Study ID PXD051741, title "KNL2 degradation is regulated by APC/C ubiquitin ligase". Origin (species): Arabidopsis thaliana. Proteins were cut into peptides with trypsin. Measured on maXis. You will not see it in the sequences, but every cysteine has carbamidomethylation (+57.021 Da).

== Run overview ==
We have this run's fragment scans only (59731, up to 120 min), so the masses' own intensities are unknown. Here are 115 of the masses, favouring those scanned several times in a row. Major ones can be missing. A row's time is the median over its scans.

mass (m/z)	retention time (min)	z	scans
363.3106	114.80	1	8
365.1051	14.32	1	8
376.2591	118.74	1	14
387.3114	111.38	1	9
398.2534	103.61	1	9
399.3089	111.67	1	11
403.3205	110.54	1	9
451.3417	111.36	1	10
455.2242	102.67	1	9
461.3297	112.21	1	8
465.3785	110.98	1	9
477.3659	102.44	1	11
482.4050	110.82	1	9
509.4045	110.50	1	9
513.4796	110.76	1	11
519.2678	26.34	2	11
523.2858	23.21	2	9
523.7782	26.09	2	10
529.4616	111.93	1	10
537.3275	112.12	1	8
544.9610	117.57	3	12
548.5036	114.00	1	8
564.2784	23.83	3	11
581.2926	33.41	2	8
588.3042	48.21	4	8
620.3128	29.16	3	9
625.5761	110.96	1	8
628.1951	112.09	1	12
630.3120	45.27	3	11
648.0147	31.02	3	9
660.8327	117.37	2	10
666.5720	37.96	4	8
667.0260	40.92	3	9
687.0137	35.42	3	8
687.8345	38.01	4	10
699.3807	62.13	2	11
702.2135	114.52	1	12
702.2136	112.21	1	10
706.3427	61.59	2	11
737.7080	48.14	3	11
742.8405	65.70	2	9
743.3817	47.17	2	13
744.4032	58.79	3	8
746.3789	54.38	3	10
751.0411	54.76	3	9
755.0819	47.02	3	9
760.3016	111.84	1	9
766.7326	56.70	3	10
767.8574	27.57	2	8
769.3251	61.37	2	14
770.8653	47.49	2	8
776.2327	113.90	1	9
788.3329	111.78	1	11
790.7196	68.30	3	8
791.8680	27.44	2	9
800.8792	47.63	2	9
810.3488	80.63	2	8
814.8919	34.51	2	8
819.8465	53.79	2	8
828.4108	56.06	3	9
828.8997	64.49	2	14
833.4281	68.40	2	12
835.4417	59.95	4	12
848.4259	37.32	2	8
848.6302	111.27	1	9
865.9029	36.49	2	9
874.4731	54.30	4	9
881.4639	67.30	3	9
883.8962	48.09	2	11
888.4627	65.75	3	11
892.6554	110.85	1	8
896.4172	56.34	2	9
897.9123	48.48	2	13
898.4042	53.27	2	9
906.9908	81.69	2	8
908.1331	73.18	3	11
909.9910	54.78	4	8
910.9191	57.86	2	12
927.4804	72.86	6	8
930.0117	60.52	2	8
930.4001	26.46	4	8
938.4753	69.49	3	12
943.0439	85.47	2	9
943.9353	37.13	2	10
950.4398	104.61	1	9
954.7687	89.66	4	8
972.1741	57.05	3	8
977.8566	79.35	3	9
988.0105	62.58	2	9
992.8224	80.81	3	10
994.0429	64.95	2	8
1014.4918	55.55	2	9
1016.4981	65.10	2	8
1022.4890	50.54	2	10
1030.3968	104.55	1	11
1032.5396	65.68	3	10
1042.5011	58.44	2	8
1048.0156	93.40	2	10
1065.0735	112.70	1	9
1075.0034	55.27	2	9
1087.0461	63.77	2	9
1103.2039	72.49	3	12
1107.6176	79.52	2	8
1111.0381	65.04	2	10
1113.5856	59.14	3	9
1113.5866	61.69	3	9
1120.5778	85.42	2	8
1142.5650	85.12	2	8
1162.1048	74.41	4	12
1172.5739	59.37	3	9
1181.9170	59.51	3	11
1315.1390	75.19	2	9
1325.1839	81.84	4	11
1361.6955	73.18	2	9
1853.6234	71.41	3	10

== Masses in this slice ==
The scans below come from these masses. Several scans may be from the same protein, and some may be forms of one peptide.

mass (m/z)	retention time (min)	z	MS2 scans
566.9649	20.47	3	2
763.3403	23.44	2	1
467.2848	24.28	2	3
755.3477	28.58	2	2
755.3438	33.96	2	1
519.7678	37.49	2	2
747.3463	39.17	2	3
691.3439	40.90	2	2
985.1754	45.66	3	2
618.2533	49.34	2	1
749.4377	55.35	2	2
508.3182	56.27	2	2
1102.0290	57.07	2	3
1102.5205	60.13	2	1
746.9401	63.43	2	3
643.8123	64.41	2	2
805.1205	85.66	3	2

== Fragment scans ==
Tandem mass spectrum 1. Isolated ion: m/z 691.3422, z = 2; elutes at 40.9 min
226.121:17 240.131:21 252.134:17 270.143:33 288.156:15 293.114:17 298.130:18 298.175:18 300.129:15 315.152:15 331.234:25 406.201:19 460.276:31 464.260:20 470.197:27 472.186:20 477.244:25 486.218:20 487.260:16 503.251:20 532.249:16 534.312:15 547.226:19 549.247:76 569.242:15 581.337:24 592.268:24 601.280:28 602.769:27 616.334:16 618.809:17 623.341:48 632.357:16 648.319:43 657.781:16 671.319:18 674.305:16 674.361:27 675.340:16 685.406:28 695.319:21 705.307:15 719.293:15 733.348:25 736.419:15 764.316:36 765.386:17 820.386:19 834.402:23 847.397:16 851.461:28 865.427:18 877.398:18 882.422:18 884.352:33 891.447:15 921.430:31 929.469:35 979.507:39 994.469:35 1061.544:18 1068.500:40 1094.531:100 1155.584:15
Candidate sequences:
#1 STVDENIYEIAK | fairly high, 90%
Fragment annotation:
y3	331.234
y4	460.276
y5	623.341
y6	736.419
y8	979.507
y9	1094.531
b3	288.156
b3-18	270.143

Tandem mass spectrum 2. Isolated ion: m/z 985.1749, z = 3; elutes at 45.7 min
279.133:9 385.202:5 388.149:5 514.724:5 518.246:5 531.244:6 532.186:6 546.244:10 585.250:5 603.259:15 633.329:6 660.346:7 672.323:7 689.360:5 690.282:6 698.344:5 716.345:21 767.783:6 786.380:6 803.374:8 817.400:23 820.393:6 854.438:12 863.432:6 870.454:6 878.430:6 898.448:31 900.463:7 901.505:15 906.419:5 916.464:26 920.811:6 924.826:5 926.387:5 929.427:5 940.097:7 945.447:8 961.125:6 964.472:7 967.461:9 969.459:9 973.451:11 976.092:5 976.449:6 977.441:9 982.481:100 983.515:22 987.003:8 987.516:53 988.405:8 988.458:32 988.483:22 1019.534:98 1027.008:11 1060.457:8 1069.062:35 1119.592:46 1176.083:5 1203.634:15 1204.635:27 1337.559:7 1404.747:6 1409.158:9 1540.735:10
Candidate sequences:
#1 SSEELGITVPSKPPQNSTEAPLTSTLNR | fairly high, 90%
Fragment annotation:
y8	901.505
y16^2	863.432
y19^2	1019.534
y20^2	1069.062
y21^2	1119.592
y23^2	1204.635
b5	546.244
b6	603.259
b7	716.345
b8	817.400
b9	916.464
b20^2	1027.008
y16-18^2	854.438
b6-18	585.250
b7-18	698.344
b9-18	898.448
b14-18	1404.747
b19-18^2	982.481
a5	518.246

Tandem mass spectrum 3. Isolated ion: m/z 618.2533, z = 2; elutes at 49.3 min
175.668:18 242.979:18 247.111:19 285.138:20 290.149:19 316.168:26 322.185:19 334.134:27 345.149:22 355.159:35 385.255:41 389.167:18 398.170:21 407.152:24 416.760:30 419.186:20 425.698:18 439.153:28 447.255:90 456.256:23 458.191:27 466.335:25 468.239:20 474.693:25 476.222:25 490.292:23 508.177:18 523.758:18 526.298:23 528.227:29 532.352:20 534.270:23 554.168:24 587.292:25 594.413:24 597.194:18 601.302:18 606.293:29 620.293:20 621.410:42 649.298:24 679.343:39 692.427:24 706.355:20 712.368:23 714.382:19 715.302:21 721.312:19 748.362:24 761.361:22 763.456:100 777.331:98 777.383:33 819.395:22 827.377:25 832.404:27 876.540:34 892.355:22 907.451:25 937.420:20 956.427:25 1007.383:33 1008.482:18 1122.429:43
Candidate sequences:
#1 IDDDWDWDR | fairly high, 90%
Fragment annotation:
y2	290.149
y3	476.222
y5	777.331
y5^2	389.167
y6	892.355
y7	1007.383
y8	1122.429

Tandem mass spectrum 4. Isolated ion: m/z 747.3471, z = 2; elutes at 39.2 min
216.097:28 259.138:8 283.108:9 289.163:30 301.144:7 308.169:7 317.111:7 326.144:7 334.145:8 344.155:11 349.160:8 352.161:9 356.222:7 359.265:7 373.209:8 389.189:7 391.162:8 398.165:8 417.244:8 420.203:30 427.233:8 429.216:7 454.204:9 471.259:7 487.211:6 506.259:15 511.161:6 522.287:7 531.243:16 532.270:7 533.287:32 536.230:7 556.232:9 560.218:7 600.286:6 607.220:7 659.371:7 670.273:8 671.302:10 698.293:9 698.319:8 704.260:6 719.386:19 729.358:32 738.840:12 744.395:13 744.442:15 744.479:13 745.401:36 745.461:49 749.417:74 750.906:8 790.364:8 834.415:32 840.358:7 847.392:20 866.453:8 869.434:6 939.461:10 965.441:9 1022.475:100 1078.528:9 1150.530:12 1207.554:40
Candidate sequences:
#1 SAGAGQGMDSVLMGGR | high, 99%
Fragment annotation:
y3	289.163
y4	420.203
y5	533.287
y7	719.386
y8	834.415
y9	965.441
y10	1022.475
y11	1150.530
y12	1207.554
b3	216.097
b5	344.155
b5-18	326.144
b6-18	454.204
precursor-17^2	738.840

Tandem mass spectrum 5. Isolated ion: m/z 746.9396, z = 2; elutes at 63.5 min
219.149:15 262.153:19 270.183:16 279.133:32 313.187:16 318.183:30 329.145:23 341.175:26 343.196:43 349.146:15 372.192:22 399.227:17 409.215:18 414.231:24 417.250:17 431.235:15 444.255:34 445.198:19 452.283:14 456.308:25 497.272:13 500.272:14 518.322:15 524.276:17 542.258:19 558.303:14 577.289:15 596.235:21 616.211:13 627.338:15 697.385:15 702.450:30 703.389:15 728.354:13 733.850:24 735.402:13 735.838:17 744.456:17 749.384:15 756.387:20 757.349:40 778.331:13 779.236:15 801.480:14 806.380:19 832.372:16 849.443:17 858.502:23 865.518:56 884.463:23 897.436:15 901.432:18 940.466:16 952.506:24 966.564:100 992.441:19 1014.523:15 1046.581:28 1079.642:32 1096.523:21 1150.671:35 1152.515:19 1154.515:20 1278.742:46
Candidate sequences:
#1 TIQAITYLTLLSR | high, 99%
Fragment annotation:
y2	262.153
y6	702.450
y7	865.518
y8	966.564
y9	1079.642
y10	1150.671
y11	1278.742
b3	343.196
b4	414.231
internal IQA	313.187

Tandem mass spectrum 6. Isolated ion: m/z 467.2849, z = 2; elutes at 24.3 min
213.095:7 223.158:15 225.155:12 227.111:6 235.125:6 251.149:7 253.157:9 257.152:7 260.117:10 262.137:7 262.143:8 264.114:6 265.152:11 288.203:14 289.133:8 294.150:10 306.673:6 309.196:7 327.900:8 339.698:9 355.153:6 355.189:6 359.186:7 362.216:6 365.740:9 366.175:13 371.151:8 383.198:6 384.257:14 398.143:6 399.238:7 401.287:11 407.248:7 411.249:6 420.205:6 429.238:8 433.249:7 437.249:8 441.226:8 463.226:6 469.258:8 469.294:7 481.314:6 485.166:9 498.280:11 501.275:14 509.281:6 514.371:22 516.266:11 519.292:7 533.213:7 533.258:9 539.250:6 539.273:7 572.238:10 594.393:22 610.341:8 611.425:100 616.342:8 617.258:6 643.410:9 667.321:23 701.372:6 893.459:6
Candidate sequences:
#1 ANHPLLIR | fairly high, 95%
Fragment annotation:
y2	288.203
y3	401.287
y4	514.371
y5	611.425
b4	420.205
y3-17	384.257
y5-17	594.393

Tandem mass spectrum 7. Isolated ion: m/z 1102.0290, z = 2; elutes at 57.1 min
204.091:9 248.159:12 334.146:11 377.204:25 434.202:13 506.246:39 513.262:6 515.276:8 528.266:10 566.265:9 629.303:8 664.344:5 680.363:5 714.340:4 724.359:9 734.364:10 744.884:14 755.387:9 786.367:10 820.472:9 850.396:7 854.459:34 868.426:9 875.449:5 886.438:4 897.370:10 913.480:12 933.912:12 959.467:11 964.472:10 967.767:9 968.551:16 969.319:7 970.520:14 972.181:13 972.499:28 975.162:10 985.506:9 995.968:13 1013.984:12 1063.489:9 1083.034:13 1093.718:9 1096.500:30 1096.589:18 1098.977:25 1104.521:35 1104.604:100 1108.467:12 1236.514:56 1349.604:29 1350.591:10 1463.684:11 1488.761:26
Candidate sequences:
#1 IVNGEDLLLEDEEEVEETK | high, 99%
Fragment annotation:
y2	248.159
y3	377.204
y4	506.246
y6	734.364
y10	1236.514
y11	1349.604
y17^2	995.968
b5	513.262
b8	854.459
b10	1096.589
b7-17	724.359

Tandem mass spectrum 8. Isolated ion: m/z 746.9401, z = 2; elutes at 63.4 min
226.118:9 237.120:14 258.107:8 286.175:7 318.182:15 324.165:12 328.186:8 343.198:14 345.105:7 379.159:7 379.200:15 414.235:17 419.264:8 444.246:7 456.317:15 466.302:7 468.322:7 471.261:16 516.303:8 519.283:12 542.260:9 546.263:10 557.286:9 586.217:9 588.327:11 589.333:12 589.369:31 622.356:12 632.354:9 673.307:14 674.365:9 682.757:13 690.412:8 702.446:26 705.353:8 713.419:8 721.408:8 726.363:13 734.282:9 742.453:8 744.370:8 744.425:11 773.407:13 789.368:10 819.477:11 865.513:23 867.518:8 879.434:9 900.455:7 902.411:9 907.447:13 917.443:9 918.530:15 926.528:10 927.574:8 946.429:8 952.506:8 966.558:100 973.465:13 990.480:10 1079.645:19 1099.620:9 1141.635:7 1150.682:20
Same precursor as scan 5 and at about the same time. Shared peaks include that scan's b3, b4, y6, y7, y8, y9 and y10.
Candidate sequences:
#1 TIQAITYLTLLSR | high, 99%
Fragment annotation:
y5	589.369
y6	702.446
y7	865.513
y8	966.558
y9	1079.645
y10	1150.682
b3	343.198
b4	414.235
internal AIT	286.175

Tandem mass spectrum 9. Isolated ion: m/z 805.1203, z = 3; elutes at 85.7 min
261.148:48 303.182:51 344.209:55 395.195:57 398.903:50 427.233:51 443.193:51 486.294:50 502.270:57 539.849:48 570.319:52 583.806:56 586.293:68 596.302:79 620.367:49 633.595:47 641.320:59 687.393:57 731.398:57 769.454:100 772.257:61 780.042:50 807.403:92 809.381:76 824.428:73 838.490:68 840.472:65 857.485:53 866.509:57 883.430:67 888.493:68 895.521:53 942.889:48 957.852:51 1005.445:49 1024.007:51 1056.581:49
Candidate sequences:
#1 SALLAALEALSPGALFGLVTFSHK | low, 60%
Fragment annotation:
y8	888.493
y13^2	687.393
b8	769.454
b9	840.472

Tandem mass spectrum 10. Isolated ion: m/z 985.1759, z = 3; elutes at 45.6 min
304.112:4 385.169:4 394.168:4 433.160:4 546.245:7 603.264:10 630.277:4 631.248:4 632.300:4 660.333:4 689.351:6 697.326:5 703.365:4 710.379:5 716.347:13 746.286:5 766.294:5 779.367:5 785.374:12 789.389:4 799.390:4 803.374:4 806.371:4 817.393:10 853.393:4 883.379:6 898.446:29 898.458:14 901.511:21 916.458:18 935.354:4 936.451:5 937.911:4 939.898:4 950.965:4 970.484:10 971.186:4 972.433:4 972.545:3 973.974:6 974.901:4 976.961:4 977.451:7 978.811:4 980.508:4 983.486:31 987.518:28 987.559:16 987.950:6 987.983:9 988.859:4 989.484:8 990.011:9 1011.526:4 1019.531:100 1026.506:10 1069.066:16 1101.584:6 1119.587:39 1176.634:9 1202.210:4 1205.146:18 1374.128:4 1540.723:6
Same precursor as scan 2 and at about the same time. The peaks in common include scan 2's b6, b7, b8, b9, y8, y19^2, y20^2 and y21^2.
Candidate sequences:
#1 SSEELGITVPSKPPQNSTEAPLTSTLNR | fairly high, 90%
Fragment annotation:
y8	901.511
y9	972.545
y10	1101.584
y19^2	1019.531
y20^2	1069.066
y21^2	1119.587
b3	304.112
b4	433.160
b5	546.245
b6	603.264
b7	716.347
b8	817.393
b9	916.458
b8-18	799.390
b9-18	898.446
b14-17^2	703.365

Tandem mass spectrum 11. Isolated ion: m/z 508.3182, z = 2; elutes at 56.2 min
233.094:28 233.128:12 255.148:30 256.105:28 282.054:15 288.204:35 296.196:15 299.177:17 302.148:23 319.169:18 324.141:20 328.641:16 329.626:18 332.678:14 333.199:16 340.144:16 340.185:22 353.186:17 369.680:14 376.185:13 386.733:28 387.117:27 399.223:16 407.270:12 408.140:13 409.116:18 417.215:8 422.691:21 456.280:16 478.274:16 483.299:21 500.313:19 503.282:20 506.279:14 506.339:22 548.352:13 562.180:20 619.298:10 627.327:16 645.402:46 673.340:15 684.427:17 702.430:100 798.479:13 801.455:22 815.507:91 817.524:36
Candidate sequences:
#1 SILGPFILR | high, 99%
Fragment annotation:
y2	288.204
y4	548.352
y5	645.402
y6	702.430
y7	815.507
y7-17	798.479
y8-17^2	456.280
b3-18	296.196
internal GPF	302.148

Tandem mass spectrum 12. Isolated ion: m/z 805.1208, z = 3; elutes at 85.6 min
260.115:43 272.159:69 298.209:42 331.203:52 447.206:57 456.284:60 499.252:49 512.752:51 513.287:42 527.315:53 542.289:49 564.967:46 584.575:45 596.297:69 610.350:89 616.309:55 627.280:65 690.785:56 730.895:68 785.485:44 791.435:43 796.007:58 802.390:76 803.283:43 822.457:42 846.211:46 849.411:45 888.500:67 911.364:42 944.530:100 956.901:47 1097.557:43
Candidate sequences:
#1 SALLAALEALSPGALFGLVTFSHK | fairly high, 90%
Fragment annotation:
y8	888.500
y11^2	610.350
y14^2	730.895
b3	272.159
b5	456.284
b6	527.315
b9-18	822.457

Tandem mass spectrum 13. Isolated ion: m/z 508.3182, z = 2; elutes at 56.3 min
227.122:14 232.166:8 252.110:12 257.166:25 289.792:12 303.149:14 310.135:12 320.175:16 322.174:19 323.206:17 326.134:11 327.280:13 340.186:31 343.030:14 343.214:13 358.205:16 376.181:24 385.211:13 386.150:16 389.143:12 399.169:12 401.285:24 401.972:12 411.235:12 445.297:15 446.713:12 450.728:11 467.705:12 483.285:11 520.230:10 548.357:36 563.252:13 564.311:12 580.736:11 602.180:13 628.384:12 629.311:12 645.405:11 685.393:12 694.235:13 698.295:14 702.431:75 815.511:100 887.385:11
The same precursor as scan 11 and at about the same time. Recurring here: scan 11's y4, y5, y6 and y7.
Candidate sequences:
#1 SILGPFILR | high, 99%
Fragment annotation:
y3	401.285
y4	548.357
y5	645.405
y5^2	323.206
y6	702.431
y7	815.511
y5-17	628.384

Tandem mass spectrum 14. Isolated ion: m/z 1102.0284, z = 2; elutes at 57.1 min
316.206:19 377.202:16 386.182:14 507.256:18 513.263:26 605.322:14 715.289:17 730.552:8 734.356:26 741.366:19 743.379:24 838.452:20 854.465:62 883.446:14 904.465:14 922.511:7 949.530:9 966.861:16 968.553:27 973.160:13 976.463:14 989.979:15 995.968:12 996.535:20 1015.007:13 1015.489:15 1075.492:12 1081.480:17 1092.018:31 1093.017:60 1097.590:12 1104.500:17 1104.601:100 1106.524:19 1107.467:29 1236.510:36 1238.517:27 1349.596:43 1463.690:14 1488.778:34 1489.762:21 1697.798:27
Same precursor as scan 7 and at about the same time. Recurring here: that scan's b5, b8, y3, y6, y10, y11 and y17^2.
Candidate sequences:
#1 IVNGEDLLLEDEEEVEETK | high, 99%
Fragment annotation:
y3	377.202
y5	605.322
y6	734.356
y9	1107.467
y10	1236.510
y11	1349.596
y17^2	995.968
b5	513.263
b7	741.366
b8	854.465
b15	1697.798
b9-18	949.530
precursor-18^2	1093.017

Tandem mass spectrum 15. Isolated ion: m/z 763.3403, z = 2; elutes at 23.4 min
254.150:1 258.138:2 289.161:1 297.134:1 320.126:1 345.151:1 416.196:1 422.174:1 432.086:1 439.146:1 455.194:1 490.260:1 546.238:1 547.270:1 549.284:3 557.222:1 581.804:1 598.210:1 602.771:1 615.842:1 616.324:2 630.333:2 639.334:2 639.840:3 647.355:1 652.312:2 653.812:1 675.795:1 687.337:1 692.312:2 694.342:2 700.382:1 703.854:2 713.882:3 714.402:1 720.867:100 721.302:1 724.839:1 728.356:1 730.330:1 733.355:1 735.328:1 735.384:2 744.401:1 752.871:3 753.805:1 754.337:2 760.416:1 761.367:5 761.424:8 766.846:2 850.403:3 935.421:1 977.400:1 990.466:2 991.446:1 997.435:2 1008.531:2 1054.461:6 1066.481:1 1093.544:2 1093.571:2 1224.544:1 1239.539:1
Relative to scan 4, this peptide measures about 31.99 Da heavier. The peaks in common include that scan's y3. Shifted by that mass: that scan's y9 to 997.435, y10 to 1054.461, y12 to 1239.539.
Candidate sequences:
#1 SAGAGQGM[Oxidation]DSVLM[Oxidation]GGR | fairly high, 90%
Fragment annotation:
y3	289.161
y5	549.284
y7	735.384
y8	850.403
y9	997.435
y10	1054.461
y12	1239.539
b11	977.400
y10-64	990.466
y14-17^2	675.795
b6-17	455.194
precursor-18^2	754.337

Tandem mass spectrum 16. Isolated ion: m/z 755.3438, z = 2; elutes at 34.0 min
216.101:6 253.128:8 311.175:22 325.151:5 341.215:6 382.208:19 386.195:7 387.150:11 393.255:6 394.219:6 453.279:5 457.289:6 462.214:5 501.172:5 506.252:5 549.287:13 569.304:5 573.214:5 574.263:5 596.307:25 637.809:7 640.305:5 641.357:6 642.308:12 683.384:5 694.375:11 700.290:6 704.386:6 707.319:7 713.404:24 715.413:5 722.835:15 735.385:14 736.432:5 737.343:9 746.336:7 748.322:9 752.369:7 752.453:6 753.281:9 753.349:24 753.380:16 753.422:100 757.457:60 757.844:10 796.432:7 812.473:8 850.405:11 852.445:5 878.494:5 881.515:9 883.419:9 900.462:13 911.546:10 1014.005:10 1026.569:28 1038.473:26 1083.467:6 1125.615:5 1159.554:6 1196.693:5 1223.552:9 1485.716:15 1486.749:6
Compared with scan 15, the neutral mass is about 15.99 Da lighter. Recurring here: that scan's y5, y7 and y8. Shifted by that mass: scan 15's y10 to 1038.473, y12 to 1223.552.
Candidate sequences:
#1 SAGAGQGMDSVLM[Oxidation]GGR | fairly high, 90%
Fragment annotation:
y5	549.287
y7	735.385
y8	850.405
y10	1038.473
y12	1223.552
b3	216.101
y12-64	1159.554
precursor-18^2	746.336

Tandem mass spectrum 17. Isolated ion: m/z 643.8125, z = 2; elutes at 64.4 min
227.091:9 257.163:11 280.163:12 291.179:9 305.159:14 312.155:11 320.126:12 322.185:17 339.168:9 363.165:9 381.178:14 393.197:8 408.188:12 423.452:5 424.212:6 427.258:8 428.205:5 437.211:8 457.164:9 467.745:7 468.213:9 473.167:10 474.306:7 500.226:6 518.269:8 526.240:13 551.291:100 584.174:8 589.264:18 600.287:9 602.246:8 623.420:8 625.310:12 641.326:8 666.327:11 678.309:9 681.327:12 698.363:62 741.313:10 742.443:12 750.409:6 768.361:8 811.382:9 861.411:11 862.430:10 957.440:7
Candidate sequences:
#1 [Gln->pyro-Glu]-QISNYFTQFR | high, 99%
Fragment annotation:
y2	322.185
y4	551.291
y5	698.363
y6	861.411
b3	312.155
b5	589.264
y2-17	305.159
y5-17	681.327
y7-18	957.440
b4-18	408.188

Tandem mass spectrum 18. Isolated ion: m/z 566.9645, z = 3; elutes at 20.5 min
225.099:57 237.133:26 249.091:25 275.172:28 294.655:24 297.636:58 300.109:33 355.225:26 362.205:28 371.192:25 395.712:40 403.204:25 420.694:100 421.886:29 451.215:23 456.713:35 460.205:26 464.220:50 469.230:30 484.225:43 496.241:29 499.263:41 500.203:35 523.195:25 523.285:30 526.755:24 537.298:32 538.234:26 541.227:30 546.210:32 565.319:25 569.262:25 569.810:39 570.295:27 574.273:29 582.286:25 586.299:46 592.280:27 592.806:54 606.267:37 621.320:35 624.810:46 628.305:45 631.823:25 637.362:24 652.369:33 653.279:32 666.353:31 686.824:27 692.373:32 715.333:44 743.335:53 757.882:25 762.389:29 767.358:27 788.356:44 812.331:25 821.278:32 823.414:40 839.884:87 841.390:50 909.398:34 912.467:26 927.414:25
Candidate sequences: unassigned

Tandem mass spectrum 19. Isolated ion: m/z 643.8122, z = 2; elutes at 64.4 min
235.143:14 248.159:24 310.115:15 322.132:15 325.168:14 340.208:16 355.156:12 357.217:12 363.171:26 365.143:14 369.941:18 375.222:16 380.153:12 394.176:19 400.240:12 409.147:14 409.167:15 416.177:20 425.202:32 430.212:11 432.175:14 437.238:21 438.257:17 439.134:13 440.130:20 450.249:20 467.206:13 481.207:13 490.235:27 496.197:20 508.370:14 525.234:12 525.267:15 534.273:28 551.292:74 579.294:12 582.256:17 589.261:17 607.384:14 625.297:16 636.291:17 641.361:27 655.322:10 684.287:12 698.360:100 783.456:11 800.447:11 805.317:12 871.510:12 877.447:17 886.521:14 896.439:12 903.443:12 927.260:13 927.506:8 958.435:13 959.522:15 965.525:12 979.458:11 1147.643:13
Same precursor as scan 17 and at about the same time. Recurring here: scan 17's b5, y4 and y5.
Candidate sequences:
#1 [Gln->pyro-Glu]-QISNYFTQFR | fairly high, 90%
Fragment annotation:
y3	450.249
y4	551.292
y5	698.360
b5	589.261
y4-17	534.273
y7-17	958.435
y9-18^2	579.294
b4-17	409.167
internal SNY	365.143

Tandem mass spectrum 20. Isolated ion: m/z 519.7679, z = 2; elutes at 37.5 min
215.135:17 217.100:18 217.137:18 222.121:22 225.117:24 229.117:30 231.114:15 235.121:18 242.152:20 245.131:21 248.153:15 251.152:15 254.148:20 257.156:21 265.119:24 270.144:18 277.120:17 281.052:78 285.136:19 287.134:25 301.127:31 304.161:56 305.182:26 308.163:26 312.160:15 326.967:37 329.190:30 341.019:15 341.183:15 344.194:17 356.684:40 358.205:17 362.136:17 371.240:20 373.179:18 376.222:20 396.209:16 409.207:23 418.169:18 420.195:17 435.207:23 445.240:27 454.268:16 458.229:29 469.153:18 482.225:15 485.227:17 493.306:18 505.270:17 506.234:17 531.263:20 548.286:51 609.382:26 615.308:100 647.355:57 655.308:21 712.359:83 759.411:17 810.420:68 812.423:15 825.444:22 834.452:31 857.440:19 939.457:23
Candidate sequences:
#1 VEYVLMER | high, 99%
Fragment annotation:
y2	304.161
y3	435.207
y4	548.286
y5	647.355
y6	810.420
y7	939.457
b2	229.117
y2-17	287.134
y3-17	418.169
y4-17	531.263
internal YVL	376.222

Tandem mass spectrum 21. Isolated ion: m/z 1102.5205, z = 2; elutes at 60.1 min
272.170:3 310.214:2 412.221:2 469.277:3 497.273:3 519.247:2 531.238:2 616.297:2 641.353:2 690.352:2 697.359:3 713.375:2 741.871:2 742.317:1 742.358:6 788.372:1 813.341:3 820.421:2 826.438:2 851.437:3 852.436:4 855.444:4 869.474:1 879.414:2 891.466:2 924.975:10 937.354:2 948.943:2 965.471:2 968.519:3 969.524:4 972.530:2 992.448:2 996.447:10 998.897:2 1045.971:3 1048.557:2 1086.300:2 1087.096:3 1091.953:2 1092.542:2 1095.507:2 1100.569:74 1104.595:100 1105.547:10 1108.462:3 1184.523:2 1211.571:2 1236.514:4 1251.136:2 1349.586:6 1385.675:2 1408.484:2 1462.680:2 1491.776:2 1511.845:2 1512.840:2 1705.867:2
Against scan 7, the neutral mass is about 0.98 Da heavier. Recurring here: that scan's y10 and y11. Shifted by that mass, divided by the ion's charge: scan 7's b8 to 855.444, y17^2 to 996.447.
Candidate sequences:
#1 IVN[Deamidated]GEDLLLEDEEEVEETK | medium, 80%
Fragment annotation:
y8	992.448
y10	1236.514
y11	1349.586
y12	1462.680
y13^2	788.372
y17^2	996.447
y18^2	1045.971
b7	742.358
b8	855.444
b9	968.519

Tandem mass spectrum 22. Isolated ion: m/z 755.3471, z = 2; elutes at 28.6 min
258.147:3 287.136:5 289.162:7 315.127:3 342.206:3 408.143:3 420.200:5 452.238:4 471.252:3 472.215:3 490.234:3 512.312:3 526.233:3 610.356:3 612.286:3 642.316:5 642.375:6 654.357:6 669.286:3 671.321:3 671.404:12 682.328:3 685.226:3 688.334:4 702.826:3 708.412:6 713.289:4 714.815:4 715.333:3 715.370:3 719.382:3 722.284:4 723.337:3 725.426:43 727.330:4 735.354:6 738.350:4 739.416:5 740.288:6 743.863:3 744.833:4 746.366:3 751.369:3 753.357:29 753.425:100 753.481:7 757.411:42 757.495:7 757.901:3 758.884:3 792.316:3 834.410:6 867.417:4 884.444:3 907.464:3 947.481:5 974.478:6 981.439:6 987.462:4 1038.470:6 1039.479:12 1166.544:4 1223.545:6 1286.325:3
Against scan 15, this peptide measures about 15.99 Da lighter. Shared peaks include scan 15's y3. Moved by the same mass: scan 15's y7 to 719.382, y8 to 834.410, y9 to 981.439, y10 to 1038.470, y12 to 1223.545.
Candidate sequences:
#1 SAGAGQGM[Oxidation]DSVLMGGR | fairly high, 90%
Fragment annotation:
y3	289.162
y4	420.200
y7	719.382
y8	834.410
y9	981.439
y10	1038.470
y11	1166.544
y12	1223.545
y12^2	612.286
b4	287.136
b6	472.215
y10-64	974.478
y15-18^2	702.826

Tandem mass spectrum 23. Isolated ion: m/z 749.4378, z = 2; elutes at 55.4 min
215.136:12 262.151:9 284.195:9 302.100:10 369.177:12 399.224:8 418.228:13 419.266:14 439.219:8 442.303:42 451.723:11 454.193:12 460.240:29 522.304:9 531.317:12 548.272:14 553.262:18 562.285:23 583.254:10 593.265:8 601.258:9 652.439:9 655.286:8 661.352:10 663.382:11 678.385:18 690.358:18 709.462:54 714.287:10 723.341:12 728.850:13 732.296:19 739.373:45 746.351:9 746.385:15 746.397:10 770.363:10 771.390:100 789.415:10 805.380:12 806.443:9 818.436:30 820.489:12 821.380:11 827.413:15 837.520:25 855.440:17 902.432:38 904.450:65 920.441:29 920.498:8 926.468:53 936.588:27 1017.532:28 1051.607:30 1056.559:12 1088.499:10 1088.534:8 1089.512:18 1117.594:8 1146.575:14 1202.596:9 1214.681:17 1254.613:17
Candidate sequences:
#1 IGLYDVQGPIPVVK | high, 99%
Fragment annotation:
y4	442.303
y6	652.439
y7	709.462
y8	837.520
y8^2	419.266
y9	936.588
y10	1051.607
y11	1214.681
b3	284.195
b5	562.285
b6	661.352
b7	789.415
b10	1056.559
y8-17	820.489
b9-17	926.468

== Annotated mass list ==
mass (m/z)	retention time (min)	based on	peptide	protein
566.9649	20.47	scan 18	unknown	-
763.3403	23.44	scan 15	SAGAGQGM[Oxidation]DSVLM[Oxidation]GGR	SEC23D
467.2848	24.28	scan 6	ANHPLLIR	ETL1
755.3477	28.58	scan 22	SAGAGQGM[Oxidation]DSVLMGGR	SEC23D
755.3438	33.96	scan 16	SAGAGQGMDSVLM[Oxidation]GGR	SEC23D
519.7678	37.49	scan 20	VEYVLMER	ETL1
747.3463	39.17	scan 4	SAGAGQGMDSVLMGGR	SEC23D
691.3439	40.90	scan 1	STVDENIYEIAK	ETL1
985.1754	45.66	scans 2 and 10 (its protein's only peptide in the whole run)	SSEELGITVPSKPPQNSTEAPLTSTLNR	SIK1 (rests on one peptide)
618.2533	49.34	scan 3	IDDDWDWDR	EX1
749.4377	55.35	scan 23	IGLYDVQGPIPVVK	SEC23D
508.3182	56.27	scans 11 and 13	SILGPFILR	ETL1
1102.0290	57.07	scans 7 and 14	IVNGEDLLLEDEEEVEETK	ETL1
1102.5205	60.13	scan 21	IVN[Deamidated]GEDLLLEDEEEVEETK (uncertain)	ETL1, if the peptide is right
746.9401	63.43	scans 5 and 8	TIQAITYLTLLSR	ETL1
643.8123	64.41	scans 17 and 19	[Gln->pyro-Glu]-QISNYFTQFR	ETL1
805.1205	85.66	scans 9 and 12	SALLAALEALSPGALFGLVTFSHK	SEC23D

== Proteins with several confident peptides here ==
- Scans 1, 5, 6, 7, 8, 11, 13, 14, 17, 19 and 20: 7 peptides of Protein CHROMATIN REMODELING 19 (ETL1, Q9ZUL5). These scans cover residues 81-99, 246-258, 430-438, 455-462, 502-511, 514-521 and 715-726 of its 763 residues. Scan 21 may belong here too.
- Scans 4, 12, 15, 16, 22 and 23: 3 peptides of Protein transport protein SEC23 D (SEC23D, Q9ZQH3). These scans cover residues 142-179 and 231-246 of its 745 residues. Scan 9 may belong here too.